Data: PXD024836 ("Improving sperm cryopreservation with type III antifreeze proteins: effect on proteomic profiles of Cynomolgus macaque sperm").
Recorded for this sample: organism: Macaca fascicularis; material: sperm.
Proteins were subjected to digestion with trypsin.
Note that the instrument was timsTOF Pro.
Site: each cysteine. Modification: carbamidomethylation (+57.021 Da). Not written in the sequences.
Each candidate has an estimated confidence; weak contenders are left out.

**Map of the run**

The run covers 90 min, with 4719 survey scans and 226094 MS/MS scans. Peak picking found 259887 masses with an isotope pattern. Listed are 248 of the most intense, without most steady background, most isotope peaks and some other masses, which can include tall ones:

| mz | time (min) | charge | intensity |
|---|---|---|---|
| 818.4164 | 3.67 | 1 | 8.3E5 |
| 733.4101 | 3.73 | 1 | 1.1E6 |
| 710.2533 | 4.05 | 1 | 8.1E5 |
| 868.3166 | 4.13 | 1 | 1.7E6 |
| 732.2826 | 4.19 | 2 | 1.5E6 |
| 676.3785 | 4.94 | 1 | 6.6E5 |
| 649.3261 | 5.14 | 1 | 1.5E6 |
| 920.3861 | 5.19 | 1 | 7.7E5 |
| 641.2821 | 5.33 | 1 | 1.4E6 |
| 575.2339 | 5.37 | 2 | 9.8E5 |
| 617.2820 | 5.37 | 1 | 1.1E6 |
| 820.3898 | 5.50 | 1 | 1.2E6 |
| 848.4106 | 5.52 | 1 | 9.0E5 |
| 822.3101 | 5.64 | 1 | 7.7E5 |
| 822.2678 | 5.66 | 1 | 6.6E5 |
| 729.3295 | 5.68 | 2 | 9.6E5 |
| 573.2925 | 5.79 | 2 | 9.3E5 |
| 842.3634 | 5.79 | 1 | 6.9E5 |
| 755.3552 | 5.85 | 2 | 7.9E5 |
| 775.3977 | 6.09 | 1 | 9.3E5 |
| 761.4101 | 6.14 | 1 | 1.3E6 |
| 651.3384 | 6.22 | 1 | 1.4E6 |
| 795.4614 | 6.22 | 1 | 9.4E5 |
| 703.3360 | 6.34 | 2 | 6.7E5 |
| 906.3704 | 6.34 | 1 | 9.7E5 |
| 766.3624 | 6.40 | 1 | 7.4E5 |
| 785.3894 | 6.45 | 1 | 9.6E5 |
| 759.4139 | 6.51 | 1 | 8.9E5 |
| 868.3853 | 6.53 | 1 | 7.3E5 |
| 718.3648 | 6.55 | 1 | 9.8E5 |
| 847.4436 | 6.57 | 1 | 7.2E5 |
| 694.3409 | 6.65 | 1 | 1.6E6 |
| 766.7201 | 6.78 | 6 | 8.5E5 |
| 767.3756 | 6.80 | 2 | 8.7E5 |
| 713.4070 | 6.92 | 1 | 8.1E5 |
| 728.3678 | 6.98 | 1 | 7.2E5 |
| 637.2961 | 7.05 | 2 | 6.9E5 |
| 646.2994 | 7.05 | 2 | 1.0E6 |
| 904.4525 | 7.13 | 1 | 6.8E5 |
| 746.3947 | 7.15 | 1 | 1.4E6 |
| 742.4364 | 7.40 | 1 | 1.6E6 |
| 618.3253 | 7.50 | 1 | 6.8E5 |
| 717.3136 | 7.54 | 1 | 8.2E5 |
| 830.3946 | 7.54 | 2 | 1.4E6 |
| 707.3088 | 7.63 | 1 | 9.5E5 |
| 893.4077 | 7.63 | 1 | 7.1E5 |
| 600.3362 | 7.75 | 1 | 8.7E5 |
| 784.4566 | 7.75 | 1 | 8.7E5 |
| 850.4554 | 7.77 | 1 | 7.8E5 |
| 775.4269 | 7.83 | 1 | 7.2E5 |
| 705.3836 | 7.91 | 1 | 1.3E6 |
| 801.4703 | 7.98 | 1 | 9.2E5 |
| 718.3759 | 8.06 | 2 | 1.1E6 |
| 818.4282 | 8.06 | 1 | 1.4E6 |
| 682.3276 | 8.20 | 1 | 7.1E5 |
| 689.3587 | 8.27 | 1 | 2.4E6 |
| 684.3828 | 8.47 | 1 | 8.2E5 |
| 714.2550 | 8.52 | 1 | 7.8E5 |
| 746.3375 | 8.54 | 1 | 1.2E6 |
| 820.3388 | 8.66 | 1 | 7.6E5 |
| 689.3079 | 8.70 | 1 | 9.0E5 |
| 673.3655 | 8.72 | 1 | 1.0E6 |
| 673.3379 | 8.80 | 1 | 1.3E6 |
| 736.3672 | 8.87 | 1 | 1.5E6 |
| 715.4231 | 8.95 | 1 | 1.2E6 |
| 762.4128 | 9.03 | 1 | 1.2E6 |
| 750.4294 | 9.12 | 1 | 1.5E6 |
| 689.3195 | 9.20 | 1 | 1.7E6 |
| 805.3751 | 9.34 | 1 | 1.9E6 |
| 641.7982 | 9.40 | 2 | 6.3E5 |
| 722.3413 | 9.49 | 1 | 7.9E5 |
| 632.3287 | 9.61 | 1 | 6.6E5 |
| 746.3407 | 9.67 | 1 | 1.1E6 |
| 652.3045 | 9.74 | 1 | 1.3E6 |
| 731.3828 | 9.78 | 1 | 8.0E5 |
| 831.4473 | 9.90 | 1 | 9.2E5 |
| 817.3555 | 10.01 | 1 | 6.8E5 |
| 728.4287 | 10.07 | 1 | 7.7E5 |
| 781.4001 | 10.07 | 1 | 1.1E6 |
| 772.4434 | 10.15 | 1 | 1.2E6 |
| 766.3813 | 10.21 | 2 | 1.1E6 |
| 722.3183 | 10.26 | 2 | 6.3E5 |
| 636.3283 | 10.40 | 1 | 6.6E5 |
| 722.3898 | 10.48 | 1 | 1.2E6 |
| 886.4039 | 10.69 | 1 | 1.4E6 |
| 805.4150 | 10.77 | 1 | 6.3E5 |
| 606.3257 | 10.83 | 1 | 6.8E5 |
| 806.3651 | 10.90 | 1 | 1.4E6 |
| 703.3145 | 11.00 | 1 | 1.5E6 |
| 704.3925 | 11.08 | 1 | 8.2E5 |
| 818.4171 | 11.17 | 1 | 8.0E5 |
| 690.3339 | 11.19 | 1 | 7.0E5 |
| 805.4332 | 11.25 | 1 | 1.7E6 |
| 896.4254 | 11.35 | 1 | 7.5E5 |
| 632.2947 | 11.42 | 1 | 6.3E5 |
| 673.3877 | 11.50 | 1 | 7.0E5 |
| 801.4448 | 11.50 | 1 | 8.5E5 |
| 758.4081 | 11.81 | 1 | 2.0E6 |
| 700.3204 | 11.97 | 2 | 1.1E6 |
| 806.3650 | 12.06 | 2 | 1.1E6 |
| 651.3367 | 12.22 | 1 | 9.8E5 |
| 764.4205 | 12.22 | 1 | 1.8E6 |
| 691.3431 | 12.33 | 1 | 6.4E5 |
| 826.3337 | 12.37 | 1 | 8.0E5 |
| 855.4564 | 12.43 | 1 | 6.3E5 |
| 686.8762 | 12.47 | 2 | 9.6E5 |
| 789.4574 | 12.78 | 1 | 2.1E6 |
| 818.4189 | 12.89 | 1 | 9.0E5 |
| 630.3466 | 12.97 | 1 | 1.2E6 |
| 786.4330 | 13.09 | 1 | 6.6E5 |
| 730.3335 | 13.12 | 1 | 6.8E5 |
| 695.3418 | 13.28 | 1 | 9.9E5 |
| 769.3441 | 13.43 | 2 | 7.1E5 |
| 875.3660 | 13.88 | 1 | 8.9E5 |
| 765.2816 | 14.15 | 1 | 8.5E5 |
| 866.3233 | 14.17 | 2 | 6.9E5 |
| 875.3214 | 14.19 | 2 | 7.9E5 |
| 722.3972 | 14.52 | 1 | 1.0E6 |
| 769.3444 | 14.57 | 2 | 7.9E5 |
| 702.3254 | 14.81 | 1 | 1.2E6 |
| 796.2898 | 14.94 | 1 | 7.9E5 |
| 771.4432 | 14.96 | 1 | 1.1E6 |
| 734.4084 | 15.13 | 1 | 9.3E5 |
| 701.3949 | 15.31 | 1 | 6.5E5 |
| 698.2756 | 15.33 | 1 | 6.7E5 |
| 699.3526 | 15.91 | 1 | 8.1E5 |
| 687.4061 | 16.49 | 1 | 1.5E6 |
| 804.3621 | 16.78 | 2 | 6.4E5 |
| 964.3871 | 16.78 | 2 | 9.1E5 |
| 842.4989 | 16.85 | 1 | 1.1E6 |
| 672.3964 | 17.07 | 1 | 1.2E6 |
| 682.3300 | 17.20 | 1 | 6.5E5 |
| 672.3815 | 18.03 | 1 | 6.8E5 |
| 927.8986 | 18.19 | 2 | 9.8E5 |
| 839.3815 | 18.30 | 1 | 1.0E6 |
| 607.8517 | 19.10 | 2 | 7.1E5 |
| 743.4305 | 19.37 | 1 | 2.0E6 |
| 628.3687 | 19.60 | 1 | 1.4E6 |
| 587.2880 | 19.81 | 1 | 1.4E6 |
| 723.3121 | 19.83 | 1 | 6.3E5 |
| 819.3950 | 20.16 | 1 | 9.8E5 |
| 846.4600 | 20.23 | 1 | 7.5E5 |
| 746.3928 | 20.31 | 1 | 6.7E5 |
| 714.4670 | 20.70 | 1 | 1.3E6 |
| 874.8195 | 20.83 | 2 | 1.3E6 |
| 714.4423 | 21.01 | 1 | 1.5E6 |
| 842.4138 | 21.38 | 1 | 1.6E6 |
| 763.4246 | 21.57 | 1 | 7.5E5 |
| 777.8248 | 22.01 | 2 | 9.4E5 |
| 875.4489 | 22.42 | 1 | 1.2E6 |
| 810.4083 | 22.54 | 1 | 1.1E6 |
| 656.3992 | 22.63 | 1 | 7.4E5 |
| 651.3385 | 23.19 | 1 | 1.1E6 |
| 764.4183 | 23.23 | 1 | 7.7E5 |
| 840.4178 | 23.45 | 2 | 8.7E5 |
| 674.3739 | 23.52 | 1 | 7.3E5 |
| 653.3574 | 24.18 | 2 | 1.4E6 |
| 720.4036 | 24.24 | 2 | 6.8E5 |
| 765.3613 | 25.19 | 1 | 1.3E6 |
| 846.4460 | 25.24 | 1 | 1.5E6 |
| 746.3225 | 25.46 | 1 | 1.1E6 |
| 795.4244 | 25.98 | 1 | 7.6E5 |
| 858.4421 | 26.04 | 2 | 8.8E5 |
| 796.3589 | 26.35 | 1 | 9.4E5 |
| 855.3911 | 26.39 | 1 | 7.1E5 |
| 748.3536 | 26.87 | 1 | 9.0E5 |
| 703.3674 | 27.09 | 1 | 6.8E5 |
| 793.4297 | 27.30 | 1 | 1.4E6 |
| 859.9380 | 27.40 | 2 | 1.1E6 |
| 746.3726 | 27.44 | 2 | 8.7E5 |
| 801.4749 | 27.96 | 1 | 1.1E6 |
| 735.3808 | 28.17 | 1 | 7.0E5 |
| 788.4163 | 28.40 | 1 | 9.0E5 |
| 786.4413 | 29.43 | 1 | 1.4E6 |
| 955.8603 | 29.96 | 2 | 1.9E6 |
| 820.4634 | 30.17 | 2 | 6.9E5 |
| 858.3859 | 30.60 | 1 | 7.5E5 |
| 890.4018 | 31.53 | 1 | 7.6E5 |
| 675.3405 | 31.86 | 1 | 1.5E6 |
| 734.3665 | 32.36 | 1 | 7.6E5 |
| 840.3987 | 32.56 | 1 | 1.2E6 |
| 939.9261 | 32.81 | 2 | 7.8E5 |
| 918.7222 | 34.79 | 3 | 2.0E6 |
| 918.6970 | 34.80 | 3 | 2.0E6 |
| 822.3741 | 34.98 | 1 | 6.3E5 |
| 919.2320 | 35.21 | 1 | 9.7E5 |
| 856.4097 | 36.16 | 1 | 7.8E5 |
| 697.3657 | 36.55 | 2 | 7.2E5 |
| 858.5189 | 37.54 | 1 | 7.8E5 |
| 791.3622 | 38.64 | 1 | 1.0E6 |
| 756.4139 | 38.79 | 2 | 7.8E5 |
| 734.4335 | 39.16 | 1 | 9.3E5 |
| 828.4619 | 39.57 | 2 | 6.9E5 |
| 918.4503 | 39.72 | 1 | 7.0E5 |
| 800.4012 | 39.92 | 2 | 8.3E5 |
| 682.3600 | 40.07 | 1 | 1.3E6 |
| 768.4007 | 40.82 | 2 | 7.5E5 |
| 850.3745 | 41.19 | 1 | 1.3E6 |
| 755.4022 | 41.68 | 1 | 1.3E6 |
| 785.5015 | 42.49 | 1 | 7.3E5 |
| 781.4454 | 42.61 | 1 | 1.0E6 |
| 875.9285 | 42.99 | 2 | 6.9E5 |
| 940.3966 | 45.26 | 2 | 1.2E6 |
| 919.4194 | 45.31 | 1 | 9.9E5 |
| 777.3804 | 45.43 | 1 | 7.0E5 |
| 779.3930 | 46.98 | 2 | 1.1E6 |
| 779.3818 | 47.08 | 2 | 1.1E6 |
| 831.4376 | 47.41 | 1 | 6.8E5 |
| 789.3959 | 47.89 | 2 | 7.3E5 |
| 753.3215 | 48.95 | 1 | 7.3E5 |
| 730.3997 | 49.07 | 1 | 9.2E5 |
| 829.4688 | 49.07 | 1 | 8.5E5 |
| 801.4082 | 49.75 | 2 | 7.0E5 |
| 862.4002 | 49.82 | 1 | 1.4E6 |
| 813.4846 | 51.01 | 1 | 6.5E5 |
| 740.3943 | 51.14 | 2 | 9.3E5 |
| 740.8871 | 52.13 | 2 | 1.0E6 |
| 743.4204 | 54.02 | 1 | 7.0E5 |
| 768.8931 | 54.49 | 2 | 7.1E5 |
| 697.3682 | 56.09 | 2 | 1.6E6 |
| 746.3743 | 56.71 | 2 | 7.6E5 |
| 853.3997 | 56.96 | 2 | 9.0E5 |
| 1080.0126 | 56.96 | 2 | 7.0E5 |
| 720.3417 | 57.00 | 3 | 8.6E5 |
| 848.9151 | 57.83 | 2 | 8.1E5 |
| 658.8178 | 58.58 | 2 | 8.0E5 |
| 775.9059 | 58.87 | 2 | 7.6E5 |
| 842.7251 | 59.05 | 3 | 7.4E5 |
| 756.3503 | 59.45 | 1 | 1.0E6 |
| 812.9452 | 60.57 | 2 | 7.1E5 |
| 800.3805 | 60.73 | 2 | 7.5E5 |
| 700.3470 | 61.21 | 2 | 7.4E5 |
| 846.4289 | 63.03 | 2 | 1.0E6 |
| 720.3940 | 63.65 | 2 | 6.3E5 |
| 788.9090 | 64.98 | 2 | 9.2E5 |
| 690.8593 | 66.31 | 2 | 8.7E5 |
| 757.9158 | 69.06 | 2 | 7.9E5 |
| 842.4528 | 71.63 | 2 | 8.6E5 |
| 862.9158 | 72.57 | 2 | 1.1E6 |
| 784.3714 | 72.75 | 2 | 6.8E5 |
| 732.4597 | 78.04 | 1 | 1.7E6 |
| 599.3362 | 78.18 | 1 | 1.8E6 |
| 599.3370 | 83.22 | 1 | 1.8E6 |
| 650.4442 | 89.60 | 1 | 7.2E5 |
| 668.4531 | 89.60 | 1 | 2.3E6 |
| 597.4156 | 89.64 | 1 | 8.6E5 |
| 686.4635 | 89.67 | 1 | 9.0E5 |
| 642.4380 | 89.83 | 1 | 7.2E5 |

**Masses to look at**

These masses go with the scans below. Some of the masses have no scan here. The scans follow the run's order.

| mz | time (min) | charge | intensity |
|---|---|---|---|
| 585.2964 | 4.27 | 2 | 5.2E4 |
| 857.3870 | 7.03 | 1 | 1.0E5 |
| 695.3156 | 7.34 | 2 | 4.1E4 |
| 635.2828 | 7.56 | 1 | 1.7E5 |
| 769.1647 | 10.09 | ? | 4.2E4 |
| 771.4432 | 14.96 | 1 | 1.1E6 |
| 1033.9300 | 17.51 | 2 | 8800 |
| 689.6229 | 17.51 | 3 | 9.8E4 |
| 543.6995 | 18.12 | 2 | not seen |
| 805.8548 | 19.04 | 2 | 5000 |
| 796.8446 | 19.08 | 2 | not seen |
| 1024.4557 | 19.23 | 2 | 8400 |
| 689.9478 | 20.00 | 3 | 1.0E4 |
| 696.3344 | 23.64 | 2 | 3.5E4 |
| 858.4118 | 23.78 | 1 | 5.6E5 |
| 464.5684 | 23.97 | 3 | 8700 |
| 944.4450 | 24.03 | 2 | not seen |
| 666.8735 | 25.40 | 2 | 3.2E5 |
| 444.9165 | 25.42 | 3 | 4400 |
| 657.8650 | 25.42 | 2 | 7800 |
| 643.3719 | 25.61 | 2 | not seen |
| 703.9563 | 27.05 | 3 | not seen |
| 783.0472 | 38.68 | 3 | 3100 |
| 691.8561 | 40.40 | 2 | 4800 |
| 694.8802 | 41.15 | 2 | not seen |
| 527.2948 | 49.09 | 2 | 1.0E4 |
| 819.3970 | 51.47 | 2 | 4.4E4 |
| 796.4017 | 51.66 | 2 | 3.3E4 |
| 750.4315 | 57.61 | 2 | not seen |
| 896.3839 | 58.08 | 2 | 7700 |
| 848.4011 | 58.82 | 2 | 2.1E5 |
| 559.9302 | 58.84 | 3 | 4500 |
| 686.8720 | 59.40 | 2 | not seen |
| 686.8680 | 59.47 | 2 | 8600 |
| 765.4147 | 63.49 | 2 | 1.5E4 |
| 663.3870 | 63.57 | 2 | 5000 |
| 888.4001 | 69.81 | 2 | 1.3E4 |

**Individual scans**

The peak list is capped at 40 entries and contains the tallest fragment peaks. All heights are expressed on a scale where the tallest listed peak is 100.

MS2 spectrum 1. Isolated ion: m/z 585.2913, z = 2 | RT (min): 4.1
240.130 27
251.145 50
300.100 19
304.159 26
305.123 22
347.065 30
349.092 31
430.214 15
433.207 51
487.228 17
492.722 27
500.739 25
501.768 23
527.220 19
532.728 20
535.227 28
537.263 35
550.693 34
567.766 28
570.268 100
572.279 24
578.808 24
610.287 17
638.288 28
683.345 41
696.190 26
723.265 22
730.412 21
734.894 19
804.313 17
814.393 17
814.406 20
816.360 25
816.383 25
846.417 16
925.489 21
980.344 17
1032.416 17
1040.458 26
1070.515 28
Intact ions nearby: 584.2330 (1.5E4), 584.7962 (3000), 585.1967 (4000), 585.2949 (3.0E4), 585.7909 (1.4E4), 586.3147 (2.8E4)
Interpretation: VAGQMLHGGGSR
Est. probability: 0.85
Peak annotations: 433.207 is y5, 487.228 is b5, 570.268 is y6, 683.345 is y7, 814.393 is y8, 1070.515 is y11

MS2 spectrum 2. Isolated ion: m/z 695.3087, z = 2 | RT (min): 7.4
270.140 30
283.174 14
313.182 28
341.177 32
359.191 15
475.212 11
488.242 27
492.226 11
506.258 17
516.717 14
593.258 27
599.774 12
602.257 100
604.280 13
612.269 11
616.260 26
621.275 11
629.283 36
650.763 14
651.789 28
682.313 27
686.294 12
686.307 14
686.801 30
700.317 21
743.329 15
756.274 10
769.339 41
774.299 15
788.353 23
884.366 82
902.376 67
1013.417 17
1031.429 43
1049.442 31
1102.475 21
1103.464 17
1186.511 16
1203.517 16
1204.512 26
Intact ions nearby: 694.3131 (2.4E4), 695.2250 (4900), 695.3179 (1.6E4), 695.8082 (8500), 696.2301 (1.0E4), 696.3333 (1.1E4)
Interpretation: not identified

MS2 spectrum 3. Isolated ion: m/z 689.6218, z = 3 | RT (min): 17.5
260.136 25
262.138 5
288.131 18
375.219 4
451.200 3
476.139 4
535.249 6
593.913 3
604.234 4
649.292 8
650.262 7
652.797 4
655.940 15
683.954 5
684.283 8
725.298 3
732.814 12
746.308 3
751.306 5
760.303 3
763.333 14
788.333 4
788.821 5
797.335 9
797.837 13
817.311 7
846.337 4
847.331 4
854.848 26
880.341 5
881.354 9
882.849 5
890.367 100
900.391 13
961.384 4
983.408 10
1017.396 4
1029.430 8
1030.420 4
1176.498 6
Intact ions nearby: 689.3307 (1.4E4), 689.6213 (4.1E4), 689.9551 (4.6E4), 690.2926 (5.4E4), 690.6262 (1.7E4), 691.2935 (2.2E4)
Interpretation: TWADECKFEHNNCLDK
Est. probability: 0.99
Peak annotations: 260.136 is a2, 262.138 is y2, 288.131 is b2, 375.219 is y3, 476.139 is internal-ADEC, 535.249 is y4, 593.913 is y14^3+, 649.292 is y5, 652.797 is y10^2+, 655.940 is y15^3+, 732.814 is y11^2+, 746.308 is y6-17, 763.333 is y6, 788.333 is y12-18^2+, 788.821 is y12-17^2+, 797.335 is y12^2+, 797.837 is y12^2+ isotope, 846.337 is y13-17^2+, 854.848 is y13^2+, 881.354 is y14-18^2+, 890.367 is y14^2+, 900.391 is y7, 983.408 is y15^2+, 1029.430 is y8, 1176.498 is y9

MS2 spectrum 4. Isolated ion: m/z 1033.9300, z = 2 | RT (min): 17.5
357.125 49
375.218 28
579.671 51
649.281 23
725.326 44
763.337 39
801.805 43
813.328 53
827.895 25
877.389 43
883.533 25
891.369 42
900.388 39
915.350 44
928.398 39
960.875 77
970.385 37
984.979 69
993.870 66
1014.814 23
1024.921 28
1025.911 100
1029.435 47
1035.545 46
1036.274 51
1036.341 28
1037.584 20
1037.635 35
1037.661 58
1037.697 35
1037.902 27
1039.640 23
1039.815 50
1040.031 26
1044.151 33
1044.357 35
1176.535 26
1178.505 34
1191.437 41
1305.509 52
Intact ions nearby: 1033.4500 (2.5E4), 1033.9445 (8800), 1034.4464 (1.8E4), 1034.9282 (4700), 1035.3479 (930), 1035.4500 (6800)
The same neutral mass as scan 3, in a different charge state and at about the same time. Recurring here: that scan's y3, y5, y6, y7 and y8.
Interpretation: TWADECKFEHNNCLDK
Est. probability: 0.90
Peak annotations: 375.218 is y3, 649.281 is y5, 763.337 is y6, 891.369 is b7, 900.388 is y7, 960.875 is b15^2+, 1024.921 is precursor-18^2+, 1029.435 is y8

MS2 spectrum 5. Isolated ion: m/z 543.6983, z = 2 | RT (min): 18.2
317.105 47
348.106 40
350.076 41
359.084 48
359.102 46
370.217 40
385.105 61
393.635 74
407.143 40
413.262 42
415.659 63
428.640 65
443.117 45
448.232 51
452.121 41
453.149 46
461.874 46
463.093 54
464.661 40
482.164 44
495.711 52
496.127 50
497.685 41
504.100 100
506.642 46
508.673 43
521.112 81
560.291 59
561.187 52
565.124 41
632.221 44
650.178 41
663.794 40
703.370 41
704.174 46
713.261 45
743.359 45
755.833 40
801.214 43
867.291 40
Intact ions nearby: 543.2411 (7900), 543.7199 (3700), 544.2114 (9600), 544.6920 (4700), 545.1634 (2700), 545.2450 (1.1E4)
Interpretation: unidentified

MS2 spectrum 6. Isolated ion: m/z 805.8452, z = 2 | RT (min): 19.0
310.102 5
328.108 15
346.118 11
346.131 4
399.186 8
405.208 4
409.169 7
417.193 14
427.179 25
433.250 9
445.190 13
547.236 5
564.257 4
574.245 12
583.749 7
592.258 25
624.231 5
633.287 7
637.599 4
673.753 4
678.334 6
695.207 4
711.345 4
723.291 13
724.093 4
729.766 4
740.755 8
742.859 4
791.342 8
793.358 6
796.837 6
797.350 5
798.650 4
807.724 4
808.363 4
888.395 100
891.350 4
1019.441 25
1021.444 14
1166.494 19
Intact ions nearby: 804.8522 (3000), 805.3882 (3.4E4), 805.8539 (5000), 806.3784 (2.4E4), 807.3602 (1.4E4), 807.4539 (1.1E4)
Interpretation: EDTVFMPDEDERK
Est. probability: 0.90
Peak annotations: 328.108 is b3-18, 346.131 is b3, 417.193 is a4, 427.179 is b4-18, 445.190 is b4, 564.257 is a5, 574.245 is b5-18, 583.749 is y9^2+, 592.258 is b5, 633.287 is y10^2+, 723.291 is b6, 791.342 is y6, 796.837 is precursor-18^2+, 797.350 is precursor-17^2+, 888.395 is y7, 1019.441 is y8, 1166.494 is y9

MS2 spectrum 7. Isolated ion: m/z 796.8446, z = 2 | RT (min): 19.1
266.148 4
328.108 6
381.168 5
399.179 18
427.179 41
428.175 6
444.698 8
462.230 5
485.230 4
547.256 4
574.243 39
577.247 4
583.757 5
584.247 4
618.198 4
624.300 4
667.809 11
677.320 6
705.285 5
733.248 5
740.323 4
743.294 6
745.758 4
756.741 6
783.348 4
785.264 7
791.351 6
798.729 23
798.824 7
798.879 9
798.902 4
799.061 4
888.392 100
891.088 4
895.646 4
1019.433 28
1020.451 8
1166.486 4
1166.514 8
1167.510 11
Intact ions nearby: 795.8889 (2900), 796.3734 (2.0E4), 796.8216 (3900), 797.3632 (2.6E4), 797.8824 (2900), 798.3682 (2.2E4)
Interpretation: (-18.01)-EDTVFMPDEDERK
Est. probability: 0.35
Peak annotations: 328.108 is b3, 427.179 is b4, 444.698 is y7^2+, 574.243 is b5, 583.757 is y9^2+, 624.300 is y10-18^2+, 705.285 is b6, 791.351 is y6, 888.392 is y7, 1019.433 is y8, 1166.514 is y9, 1167.510 is y9 isotope

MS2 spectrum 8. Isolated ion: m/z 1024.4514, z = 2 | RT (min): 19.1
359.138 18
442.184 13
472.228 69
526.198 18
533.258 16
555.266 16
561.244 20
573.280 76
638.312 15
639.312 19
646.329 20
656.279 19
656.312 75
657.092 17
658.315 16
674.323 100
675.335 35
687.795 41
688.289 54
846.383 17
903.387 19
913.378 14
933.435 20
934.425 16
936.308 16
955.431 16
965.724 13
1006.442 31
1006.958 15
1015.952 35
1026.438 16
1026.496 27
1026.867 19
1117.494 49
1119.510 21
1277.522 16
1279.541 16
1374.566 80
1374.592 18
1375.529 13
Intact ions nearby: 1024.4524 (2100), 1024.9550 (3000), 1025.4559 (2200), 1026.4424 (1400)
Interpretation: AATDITTPCPSSPESPSSSR
Est. probability: 0.90
Peak annotations: 472.228 is b5, 533.258 is y5, 555.266 is b6-18, 573.280 is b6, 646.329 is a7, 656.312 is b7-18, 674.323 is b7, 687.795 is y13^2+, 846.383 is y8, 1015.952 is precursor-17^2+, 1117.494 is y11, 1277.522 is y12, 1374.592 is y13

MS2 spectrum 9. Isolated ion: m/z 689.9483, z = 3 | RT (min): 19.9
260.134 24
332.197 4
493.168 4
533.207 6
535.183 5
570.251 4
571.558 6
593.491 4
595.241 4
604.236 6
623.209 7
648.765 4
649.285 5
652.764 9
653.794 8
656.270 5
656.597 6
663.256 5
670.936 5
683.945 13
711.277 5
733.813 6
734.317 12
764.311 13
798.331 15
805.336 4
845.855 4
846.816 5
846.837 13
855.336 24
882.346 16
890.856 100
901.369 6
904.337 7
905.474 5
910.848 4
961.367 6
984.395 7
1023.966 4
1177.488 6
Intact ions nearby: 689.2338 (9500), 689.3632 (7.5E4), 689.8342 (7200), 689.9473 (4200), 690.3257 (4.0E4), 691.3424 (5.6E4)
Compared with scan 4, the neutral mass is about 0.98 Da heavier. Recurring here: that scan's y5. Shifted by that mass, divided by the ion's charge: scan 4's b15^2+ to 961.367, y6 to 764.311, y7 to 901.369.
Interpretation: TWADECKFEHN(+0.98)NCLDK
Est. probability: 0.80
Other contenders: TWADECKFEHNN(+0.98)CLDK [0.05]
Peak annotations for the leading candidate: 260.134 is a2, 649.285 is y5, 652.764 is b10^2+, 683.945 is precursor-18^3+, 764.311 is y6, 846.837 is y13-17^2+, 855.336 is y13^2+, 882.346 is y14-17^2+, 890.856 is y14^2+, 901.369 is y7, 961.367 is b15^2+, 1177.488 is y9

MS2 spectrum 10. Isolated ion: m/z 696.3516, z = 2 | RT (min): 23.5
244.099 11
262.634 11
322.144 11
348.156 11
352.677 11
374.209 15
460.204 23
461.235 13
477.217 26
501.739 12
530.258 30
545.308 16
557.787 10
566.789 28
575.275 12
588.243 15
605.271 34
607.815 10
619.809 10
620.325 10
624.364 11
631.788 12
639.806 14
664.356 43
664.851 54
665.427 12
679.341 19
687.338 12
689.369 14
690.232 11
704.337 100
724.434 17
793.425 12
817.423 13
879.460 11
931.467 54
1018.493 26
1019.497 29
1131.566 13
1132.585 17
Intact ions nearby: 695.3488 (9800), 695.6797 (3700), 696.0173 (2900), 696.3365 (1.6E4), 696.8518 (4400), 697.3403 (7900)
Interpretation: LM(+15.99)ISNIVQHSPH
Est. probability: 0.99
Peak annotations: 322.144 is y3-18, 348.156 is internal-M(+15.99)IS, 352.677 is y6^2+, 374.209 is b3, 461.235 is b4, 477.217 is y4, 557.787 is y10-17^2+, 575.275 is b5, 588.243 is y5-17, 605.271 is y5, 624.364 is b6-64, 639.806 is y11^2+, 687.338 is precursor-18^2+, 704.337 is y6, 817.423 is y7, 931.467 is y8, 1018.493 is y9, 1019.497 is y9 isotope, 1131.566 is y10

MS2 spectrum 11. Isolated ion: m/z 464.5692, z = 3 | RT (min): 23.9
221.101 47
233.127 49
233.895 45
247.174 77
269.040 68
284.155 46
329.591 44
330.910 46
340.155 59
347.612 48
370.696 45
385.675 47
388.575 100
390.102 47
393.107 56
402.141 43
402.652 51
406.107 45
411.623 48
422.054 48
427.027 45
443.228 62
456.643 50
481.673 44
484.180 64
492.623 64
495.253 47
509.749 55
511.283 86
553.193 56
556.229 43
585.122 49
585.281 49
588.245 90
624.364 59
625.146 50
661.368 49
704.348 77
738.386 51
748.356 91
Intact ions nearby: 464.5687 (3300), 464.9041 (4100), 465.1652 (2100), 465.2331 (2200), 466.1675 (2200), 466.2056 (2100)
Interpretation: LM(+15.99)ISNIVQHSPH
Est. probability: 0.35
Peak annotations: 233.127 is a2, 443.228 is b4-18, 509.749 is y9^2+, 588.245 is y5-17, 704.348 is y6

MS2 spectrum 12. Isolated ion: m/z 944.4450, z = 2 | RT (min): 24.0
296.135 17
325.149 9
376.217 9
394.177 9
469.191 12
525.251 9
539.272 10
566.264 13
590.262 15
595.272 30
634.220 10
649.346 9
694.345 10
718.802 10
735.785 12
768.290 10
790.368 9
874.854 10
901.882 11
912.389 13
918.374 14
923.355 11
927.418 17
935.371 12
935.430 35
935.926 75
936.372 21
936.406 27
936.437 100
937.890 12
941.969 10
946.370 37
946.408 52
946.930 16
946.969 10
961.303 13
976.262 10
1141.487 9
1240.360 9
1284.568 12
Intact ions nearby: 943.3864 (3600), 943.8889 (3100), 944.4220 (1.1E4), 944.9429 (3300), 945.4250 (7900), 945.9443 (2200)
Interpretation: QQGINAVNQEAMNNTQK
Est. probability: 0.45
Peak annotations: 296.135 is b3-18, 376.217 is y3, 595.272 is b6-17, 694.345 is b7-17, 935.430 is y8, 935.926 is precursor-17^2+, 936.437 is b9-17

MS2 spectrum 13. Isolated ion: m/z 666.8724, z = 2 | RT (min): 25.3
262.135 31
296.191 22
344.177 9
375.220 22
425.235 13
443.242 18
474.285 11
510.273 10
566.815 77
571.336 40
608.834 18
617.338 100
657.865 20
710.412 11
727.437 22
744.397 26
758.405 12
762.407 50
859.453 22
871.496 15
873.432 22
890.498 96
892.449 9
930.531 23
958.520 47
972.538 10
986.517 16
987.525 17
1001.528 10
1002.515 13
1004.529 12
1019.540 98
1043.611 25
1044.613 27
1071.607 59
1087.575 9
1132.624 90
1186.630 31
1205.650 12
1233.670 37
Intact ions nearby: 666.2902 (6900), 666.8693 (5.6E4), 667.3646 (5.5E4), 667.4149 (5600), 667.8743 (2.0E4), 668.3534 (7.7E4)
Interpretation: VTLEYRPVIDK
Est. probability: 0.99
Peak annotations: 262.135 is y2, 296.191 is b3-18, 344.177 is internal-TLE, 375.220 is y3, 425.235 is b4-18, 443.242 is b4, 474.285 is y4, 510.273 is y8^2+, 566.815 is y9^2+, 571.336 is y5, 617.338 is y10^2+, 657.865 is precursor-18^2+, 710.412 is y6-17, 727.437 is y6, 744.397 is b6-18, 762.407 is b6, 859.453 is b7, 890.498 is y7, 930.531 is a8, 958.520 is b8, 1001.528 is y8-18, 1002.515 is y8-17, 1019.540 is y8, 1043.611 is a9, 1044.613 is a9 isotope, 1071.607 is b9, 1132.624 is y9, 1186.630 is b10, 1233.670 is y10

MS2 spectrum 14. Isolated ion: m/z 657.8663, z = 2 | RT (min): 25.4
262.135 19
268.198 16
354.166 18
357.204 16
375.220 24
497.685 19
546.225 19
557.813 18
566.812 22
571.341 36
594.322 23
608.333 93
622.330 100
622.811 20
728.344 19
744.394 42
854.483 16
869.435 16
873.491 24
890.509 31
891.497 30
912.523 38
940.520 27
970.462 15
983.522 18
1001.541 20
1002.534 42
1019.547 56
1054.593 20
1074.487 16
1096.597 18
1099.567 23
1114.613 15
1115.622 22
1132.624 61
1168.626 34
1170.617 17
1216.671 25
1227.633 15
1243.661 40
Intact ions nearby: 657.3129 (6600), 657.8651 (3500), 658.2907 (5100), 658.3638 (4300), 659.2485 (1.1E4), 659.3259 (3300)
Relative to scan 13, the neutral mass is about 18.01 Da lighter. The peaks in common include scan 13's y2, y3, y5, y7, y8, y9 and y9^2+. Shifted by that mass, divided by the ion's charge: that scan's b6 to 744.394, b8 to 940.520, b10 to 1168.626, y10^2+ to 608.333.
Interpretation: VT(-18.01)LEYRPVIDK
Est. probability: 0.80
Other contenders: VTLE(-18.01)YRPVIDK [0.05]
Peak annotations for the leading candidate: 262.135 is y2, 268.198 is a3, 357.204 is y3-18, 375.220 is y3, 557.813 is y9-18^2+, 566.812 is y9^2+, 571.341 is y5, 608.333 is y10^2+, 744.394 is b6, 873.491 is y7-17, 890.509 is y7, 912.523 is a8, 940.520 is b8, 1001.541 is y8-18, 1002.534 is y8-17, 1019.547 is y8, 1114.613 is y9-18, 1115.622 is y9-17, 1132.624 is y9, 1168.626 is b10

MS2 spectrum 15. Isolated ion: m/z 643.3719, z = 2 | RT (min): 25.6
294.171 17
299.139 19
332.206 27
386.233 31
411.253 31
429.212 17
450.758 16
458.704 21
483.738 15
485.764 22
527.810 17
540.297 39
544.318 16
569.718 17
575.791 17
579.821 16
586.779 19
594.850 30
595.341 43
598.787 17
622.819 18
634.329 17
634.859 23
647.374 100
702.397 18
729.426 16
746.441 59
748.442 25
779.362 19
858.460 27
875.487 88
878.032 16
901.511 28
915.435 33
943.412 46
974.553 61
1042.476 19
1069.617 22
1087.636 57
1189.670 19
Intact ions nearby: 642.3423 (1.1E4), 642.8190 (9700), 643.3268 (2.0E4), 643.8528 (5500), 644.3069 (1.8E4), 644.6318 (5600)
Interpretation: PTLVEVSRSLGK
Est. probability: 0.99
Peak annotations: 386.233 is y4-18, 411.253 is b4, 540.297 is b5, 544.318 is y10^2+, 594.850 is y11^2+, 634.859 is precursor-17^2+, 647.374 is y6, 729.426 is y7-17, 746.441 is y7, 858.460 is y8-17, 875.487 is y8, 974.553 is y9, 1069.617 is y10-18, 1087.636 is y10

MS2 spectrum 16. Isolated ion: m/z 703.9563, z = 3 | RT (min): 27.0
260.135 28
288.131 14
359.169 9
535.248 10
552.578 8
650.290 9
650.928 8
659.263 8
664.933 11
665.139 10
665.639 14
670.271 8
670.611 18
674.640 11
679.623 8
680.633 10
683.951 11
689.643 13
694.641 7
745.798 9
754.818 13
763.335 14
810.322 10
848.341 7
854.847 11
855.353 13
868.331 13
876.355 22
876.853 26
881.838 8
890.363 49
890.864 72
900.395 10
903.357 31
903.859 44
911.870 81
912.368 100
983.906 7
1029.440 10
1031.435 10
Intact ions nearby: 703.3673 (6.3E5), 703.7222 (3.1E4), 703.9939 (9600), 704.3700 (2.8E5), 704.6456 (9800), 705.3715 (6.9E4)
Interpretation: TWADECK(+43.01)FEHNNCLDK
Est. probability: 0.35
Peak annotations: 260.135 is a2, 288.131 is b2, 359.169 is b3, 535.248 is y4, 745.798 is y11-17^2+, 763.335 is y6, 810.322 is y12-17^2+, 868.331 is b13^2+, 876.355 is y13^2+, 876.853 is y13^2+ isotope, 900.395 is y7, 903.357 is y14-17^2+, 903.859 is y14-17^2+ isotope, 911.870 is y14^2+, 912.368 is y14^2+ isotope, 1029.440 is y8

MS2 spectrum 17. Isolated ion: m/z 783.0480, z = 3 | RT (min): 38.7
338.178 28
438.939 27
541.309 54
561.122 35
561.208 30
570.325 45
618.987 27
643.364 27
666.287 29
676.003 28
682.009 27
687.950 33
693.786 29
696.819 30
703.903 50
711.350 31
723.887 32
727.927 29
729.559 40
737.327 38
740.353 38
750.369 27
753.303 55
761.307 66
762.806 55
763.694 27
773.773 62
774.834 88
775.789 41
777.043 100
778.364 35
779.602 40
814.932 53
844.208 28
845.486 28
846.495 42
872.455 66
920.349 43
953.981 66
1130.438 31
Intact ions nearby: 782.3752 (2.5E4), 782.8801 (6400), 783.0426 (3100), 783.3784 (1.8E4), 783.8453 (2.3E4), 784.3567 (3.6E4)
Interpretation: ESSHYDLAFTDVHFKPGQIR
Est. probability: 0.90
Peak annotations: 541.309 is y9^2+, 570.325 is y5, 682.009 is y17^3+, 777.043 is precursor-18^3+, 814.932 is y14^2+, 845.486 is y7, 872.455 is y15^2+, 953.981 is y16^2+

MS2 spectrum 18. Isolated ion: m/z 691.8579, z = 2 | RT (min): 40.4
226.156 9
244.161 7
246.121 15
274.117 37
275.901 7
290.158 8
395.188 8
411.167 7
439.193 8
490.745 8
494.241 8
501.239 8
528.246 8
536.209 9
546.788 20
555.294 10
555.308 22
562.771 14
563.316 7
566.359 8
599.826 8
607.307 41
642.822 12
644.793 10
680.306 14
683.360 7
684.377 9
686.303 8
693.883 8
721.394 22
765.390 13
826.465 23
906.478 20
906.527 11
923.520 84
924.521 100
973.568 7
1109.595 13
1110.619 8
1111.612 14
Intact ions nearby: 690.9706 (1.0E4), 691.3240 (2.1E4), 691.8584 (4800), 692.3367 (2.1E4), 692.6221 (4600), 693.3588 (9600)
Interpretation: SWWPATSHIIGK
Est. probability: 0.90
Peak annotations: 246.121 is a2, 274.117 is b2, 546.788 is y10-17^2+, 555.308 is y10^2+, 826.465 is y8, 906.478 is y9-17, 923.520 is y9, 1109.595 is y10

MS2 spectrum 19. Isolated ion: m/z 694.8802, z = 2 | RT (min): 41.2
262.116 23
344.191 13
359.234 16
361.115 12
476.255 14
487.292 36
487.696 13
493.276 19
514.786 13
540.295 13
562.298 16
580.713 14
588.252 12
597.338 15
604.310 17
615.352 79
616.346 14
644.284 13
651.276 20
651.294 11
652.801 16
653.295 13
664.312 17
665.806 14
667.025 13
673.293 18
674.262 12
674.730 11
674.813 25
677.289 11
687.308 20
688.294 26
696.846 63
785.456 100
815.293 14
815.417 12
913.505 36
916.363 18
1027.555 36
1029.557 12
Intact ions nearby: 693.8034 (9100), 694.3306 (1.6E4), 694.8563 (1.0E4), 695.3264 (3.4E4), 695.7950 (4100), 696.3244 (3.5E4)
Interpretation: LTFNQGIQQALR
Est. probability: 0.99
Peak annotations: 344.191 is b3-18, 359.234 is y3, 476.255 is b4, 487.292 is y4, 604.310 is b5, 615.352 is y5, 785.456 is y7, 913.505 is y8, 1027.555 is y9

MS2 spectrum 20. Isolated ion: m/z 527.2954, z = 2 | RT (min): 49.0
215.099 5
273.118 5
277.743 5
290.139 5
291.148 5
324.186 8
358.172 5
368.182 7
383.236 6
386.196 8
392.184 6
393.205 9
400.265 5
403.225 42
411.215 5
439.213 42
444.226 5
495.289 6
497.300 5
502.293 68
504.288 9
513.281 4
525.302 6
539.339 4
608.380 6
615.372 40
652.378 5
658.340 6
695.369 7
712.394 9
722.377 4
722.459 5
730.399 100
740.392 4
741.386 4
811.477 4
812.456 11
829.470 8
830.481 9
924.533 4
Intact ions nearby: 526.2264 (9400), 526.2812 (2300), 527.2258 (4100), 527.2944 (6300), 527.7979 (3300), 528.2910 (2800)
Interpretation: unassigned

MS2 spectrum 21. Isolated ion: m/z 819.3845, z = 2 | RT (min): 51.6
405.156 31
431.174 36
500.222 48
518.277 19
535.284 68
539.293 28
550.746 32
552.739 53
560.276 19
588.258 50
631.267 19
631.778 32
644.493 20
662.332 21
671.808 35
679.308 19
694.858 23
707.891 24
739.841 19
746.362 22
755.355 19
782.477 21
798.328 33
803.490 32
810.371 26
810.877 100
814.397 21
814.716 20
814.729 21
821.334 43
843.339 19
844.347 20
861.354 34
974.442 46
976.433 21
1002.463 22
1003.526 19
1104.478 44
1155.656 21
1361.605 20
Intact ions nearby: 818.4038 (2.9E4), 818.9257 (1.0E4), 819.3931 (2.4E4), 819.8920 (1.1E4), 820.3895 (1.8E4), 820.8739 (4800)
Interpretation: RPMDMETIEASVMK
Est. probability: 0.65
Peak annotations: 431.174 is b7^2+, 500.222 is b4, 535.284 is y5, 631.267 is b5, 671.808 is b12-18^2+, 810.371 is precursor-18^2+, 810.877 is precursor-17^2+, 843.339 is b7-18, 844.347 is b7-17, 861.354 is b7, 974.442 is b8

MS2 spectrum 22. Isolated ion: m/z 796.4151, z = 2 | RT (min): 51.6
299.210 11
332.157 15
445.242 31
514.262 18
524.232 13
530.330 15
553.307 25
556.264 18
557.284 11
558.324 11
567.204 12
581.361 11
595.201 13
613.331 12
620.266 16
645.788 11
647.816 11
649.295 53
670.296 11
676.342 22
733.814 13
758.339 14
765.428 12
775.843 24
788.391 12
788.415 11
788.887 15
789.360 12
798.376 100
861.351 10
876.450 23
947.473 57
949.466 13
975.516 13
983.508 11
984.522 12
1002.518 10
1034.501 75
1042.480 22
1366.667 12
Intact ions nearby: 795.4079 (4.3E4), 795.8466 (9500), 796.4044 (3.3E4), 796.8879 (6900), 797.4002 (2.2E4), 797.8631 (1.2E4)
Interpretation: IIAM(+15.99)LSPDEQALFK
Est. probability: 0.90
Peak annotations: 332.157 is internal-IAM(+15.99), 445.242 is b4, 530.330 is a5, 558.324 is b5, 581.361 is b6-64, 647.816 is y11^2+, 947.473 is y8, 1034.501 is y9

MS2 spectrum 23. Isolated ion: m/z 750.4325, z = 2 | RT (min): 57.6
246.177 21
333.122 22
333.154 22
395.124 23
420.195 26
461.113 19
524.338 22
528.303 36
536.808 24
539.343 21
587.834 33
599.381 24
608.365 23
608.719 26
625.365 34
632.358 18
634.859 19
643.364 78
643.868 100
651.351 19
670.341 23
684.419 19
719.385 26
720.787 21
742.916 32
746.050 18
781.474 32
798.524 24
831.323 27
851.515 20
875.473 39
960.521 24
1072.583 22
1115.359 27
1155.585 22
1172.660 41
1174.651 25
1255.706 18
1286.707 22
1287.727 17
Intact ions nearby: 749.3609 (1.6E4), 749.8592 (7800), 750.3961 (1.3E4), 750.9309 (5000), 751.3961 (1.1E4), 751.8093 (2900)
Interpretation: TILTLT(-18.01)GVSTLGDVK
Est. probability: 0.45
Other contenders: TILT(-18.01)LTGVSTLGDVK [0.35]; T(-18.01)ILTLTGVSTLGDVK [0.05]
Peak annotations for the leading candidate: 246.177 is y2, 524.338 is b5-18, 632.358 is y6, 643.364 is y13^2+, 643.868 is y13^2+ isotope, 719.385 is y7, 781.474 is b8, 875.473 is y9

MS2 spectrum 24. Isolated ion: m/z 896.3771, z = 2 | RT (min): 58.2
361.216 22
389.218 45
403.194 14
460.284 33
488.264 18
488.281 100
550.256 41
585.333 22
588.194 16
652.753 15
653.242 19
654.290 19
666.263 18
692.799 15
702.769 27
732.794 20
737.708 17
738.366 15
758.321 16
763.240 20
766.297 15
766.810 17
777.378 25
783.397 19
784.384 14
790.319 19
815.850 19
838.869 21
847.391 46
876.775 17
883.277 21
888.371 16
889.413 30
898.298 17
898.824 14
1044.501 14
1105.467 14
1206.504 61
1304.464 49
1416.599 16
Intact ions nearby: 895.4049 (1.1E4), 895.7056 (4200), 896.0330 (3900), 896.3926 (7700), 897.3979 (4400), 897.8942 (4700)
Interpretation: IFQVPSEMT(+79.97)EDIM(+15.99)R
Est. probability: 0.30
Other contenders: IFQVPS(+79.97)EMTEDIM(+15.99)R [0.25]
Peak annotations for the leading candidate: 361.216 is a3, 389.218 is b3, 460.284 is a4, 488.281 is b4, 550.256 is y4, 585.333 is b5, 652.753 is y10^2+, 766.297 is y12^2+, 783.397 is b7-18, 784.384 is b7-17, 847.391 is precursor-98^2+, 1206.504 is y10-98, 1304.464 is y10

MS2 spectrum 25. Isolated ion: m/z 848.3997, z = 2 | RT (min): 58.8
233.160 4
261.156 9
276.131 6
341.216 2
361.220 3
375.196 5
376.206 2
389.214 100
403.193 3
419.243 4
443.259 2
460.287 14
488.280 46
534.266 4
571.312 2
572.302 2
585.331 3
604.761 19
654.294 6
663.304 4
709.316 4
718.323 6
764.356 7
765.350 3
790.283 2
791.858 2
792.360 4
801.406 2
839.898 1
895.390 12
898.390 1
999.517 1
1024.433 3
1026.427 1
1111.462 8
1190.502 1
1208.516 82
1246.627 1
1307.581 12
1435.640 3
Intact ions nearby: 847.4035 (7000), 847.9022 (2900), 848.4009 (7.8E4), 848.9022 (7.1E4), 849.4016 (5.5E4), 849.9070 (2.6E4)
Interpretation: IFQVPSEMTEDIMR
Est. probability: 0.99
Peak annotations: 233.160 is a2, 261.156 is b2, 276.131 is internal-FQ, 361.220 is a3, 375.196 is internal-FQV, 389.214 is b3, 419.243 is y3, 460.287 is a4, 488.280 is b4, 534.266 is y4, 585.331 is b5, 604.761 is y10^2+, 654.294 is y11^2+, 663.304 is y5, 709.316 is y12-18^2+, 718.323 is y12^2+, 764.356 is y6, 791.858 is y13^2+, 801.406 is b7, 895.390 is y7, 1024.433 is y8, 1111.462 is y9, 1190.502 is y10-18, 1208.516 is y10, 1307.581 is y11, 1435.640 is y12

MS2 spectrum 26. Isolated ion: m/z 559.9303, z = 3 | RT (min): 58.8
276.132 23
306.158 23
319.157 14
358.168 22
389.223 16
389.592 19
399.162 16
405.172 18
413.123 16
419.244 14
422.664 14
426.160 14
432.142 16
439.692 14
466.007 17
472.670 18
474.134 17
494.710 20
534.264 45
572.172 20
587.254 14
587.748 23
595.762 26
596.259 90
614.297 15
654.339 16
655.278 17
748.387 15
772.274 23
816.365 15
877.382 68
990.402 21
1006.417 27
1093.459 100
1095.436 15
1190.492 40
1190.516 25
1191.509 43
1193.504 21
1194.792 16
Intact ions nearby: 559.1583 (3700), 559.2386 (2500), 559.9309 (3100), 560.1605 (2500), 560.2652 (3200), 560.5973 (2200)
Against scan 25, the neutral mass is about 18.02 Da lighter. Recurring here: that scan's b3, y3 and y4. Shifted by that mass, divided by the ion's charge: that scan's y7 to 877.382, y8 to 1006.417, y9 to 1093.459, y10 to 1190.516, y10^2+ to 595.762.
Interpretation: IFQVPSEMT(-18.01)EDIMR
Est. probability: 0.55
Other contenders: IFQVPSEMTE(-18.01)DIMR [0.30]
Peak annotations for the leading candidate: 306.158 is y2, 389.223 is b3, 419.244 is y3, 494.710 is y8-18^2+, 534.264 is y4, 587.254 is y10-17^2+, 595.762 is y10^2+, 877.382 is y7, 1006.417 is y8, 1093.459 is y9, 1190.516 is y10

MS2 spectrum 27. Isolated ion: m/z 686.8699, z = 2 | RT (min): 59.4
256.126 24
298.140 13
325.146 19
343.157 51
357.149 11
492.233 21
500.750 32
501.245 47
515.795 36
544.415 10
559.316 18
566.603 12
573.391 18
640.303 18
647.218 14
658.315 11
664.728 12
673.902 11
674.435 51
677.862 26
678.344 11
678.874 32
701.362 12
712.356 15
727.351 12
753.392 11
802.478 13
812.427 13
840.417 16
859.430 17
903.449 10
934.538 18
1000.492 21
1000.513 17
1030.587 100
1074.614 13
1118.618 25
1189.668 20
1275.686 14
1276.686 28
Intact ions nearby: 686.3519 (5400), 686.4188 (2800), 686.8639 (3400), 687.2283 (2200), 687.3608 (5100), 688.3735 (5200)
Interpretation: PSASPMQTLSIIK
Est. probability: 0.99
Peak annotations: 256.126 is b3, 325.146 is b4-18, 343.157 is b4, 515.795 is y9^2+, 559.316 is y10^2+, 573.391 is y5, 658.315 is internal-PMQTLS, 674.435 is y6, 677.862 is precursor-18^2+, 1000.492 is b10, 1030.587 is y9, 1275.686 is y12

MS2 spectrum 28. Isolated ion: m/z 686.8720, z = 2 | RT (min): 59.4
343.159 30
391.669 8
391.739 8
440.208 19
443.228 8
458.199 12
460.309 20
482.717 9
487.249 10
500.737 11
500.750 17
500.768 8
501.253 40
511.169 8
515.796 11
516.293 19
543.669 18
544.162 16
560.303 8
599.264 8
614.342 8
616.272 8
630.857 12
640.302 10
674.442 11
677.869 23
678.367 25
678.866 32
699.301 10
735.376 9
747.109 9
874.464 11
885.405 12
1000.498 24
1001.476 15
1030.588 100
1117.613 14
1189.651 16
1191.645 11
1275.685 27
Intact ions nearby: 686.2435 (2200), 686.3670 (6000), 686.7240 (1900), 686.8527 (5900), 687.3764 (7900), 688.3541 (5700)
The same precursor as scan 27 and at about the same time. The peaks in common include that scan's b4, y6, y9, y9^2+ and y12.
Interpretation: PSASPMQTLSIIK
Est. probability: 0.99
Peak annotations: 343.159 is b4, 440.208 is b5, 458.199 is internal-PMQT, 460.309 is y4, 515.796 is y9^2+, 674.442 is y6, 677.869 is precursor-18^2+, 678.367 is precursor-17^2+, 678.866 is precursor-17^2+ isotope, 699.301 is b7, 1030.588 is y9, 1117.613 is y10, 1275.685 is y12

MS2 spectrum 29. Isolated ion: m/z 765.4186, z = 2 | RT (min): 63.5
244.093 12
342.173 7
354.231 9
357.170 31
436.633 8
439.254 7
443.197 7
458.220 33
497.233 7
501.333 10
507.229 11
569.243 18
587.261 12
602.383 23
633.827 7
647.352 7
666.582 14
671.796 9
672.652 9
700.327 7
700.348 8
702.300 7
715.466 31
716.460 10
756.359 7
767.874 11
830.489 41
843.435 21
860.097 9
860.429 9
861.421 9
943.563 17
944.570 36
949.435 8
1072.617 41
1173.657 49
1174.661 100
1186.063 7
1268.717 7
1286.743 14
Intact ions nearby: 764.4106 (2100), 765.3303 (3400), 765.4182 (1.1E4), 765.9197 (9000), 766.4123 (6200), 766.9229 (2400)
Interpretation: NEITELDITGLALK
Est. probability: 0.99
Peak annotations: 244.093 is b2, 357.170 is b3, 458.220 is b4, 501.333 is y5, 569.243 is b5-18, 587.261 is b5, 602.383 is y6, 700.348 is b6, 715.466 is y7, 830.489 is y8, 943.563 is y9, 1072.617 is y10, 1173.657 is y11, 1268.717 is y12-18, 1286.743 is y12

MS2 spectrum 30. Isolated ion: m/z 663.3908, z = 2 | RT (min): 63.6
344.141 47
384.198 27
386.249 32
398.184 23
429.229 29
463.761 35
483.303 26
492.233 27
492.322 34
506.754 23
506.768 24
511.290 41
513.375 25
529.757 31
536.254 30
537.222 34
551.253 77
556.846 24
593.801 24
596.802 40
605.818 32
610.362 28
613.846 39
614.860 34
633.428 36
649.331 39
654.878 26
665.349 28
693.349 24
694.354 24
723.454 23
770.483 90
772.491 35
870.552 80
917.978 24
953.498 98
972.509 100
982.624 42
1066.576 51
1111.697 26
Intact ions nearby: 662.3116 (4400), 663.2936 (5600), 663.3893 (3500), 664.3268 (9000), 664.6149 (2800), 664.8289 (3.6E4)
Interpretation: VDELVHFLLLK
Est. probability: 0.99
Peak annotations: 344.141 is b3, 384.198 is internal-VHF, 483.303 is y8-17^2+, 633.428 is y5, 654.878 is precursor-17^2+, 693.349 is b6, 770.483 is y6, 953.498 is b8, 1066.576 is b9

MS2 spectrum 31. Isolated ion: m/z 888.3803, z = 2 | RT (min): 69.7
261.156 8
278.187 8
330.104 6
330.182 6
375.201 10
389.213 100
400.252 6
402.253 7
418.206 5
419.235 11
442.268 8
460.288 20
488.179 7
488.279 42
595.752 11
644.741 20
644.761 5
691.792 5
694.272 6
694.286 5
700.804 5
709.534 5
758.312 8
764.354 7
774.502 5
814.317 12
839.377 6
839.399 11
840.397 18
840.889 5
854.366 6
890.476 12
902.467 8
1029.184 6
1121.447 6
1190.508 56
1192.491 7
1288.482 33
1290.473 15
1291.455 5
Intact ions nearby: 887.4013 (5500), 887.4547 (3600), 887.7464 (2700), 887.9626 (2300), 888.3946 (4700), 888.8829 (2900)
Against scan 25, this peptide measures about 79.96 Da heavier. The peaks in common include scan 25's b2, b3, b4, y3 and y6. Moved by the same mass, divided by the ion's charge: scan 25's y10 to 1288.482, y11^2+ to 694.286, y12^2+ to 758.312.
Interpretation: IFQVPS(+79.97)EMTEDIMR
Est. probability: 0.70
Peak annotations: 261.156 is b2, 375.201 is internal-FQV, 389.213 is b3, 419.235 is y3, 460.288 is a4, 488.279 is b4, 595.752 is y10-98^2+, 644.761 is y10^2+, 694.286 is y11^2+, 758.312 is y12^2+, 764.354 is y6, 839.399 is precursor-98^2+, 1190.508 is y10-98, 1288.482 is y10

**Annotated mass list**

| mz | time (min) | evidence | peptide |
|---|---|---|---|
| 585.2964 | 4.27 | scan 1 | VAGQMLHGGGSR |
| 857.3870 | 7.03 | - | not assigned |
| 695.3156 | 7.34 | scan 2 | not assigned |
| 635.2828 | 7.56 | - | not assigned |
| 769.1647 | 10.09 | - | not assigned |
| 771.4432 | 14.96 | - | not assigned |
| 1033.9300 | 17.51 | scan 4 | TWADECKFEHNNCLDK |
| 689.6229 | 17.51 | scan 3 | TWADECKFEHNNCLDK |
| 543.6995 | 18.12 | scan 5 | not assigned |
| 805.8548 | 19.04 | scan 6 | EDTVFMPDEDERK |
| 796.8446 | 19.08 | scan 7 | (-18.01)-EDTVFMPDEDERK (only a guess) |
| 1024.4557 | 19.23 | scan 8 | AATDITTPCPSSPESPSSSR |
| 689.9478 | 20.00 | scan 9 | TWADECKFEHN(+0.98)NCLDK (site uncertain) |
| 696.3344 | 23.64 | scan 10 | LM(+15.99)ISNIVQHSPH |
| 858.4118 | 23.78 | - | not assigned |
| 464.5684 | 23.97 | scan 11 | LM(+15.99)ISNIVQHSPH (only a guess) |
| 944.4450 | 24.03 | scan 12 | QQGINAVNQEAMNNTQK (only a guess) |
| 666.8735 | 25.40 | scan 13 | VTLEYRPVIDK |
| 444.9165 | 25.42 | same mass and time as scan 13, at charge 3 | VTLEYRPVIDK |
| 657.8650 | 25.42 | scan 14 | VT(-18.01)LEYRPVIDK (site uncertain) |
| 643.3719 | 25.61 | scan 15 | PTLVEVSRSLGK |
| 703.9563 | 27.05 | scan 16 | TWADECK(+43.01)FEHNNCLDK (only a guess) |
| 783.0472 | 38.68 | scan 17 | ESSHYDLAFTDVHFKPGQIR |
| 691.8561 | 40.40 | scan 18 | SWWPATSHIIGK |
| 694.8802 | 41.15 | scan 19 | LTFNQGIQQALR |
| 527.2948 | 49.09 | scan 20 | not assigned |
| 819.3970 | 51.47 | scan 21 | RPMDMETIEASVMK (uncertain) |
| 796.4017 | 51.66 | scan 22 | IIAM(+15.99)LSPDEQALFK |
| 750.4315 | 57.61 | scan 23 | TILTLT(-18.01)GVSTLGDVK (site uncertain) |
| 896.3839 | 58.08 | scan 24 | IFQVPSEMT(+79.97)EDIM(+15.99)R (only a guess) |
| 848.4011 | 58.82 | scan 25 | IFQVPSEMTEDIMR |
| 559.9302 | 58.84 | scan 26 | IFQVPSEMT(-18.01)EDIMR (site uncertain) |
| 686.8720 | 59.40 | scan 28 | PSASPMQTLSIIK |
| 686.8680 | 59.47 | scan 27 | PSASPMQTLSIIK |
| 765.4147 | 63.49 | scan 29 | NEITELDITGLALK |
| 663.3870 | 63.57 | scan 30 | VDELVHFLLLK |
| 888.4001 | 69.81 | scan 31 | IFQVPS(+79.97)EMTEDIMR (uncertain) |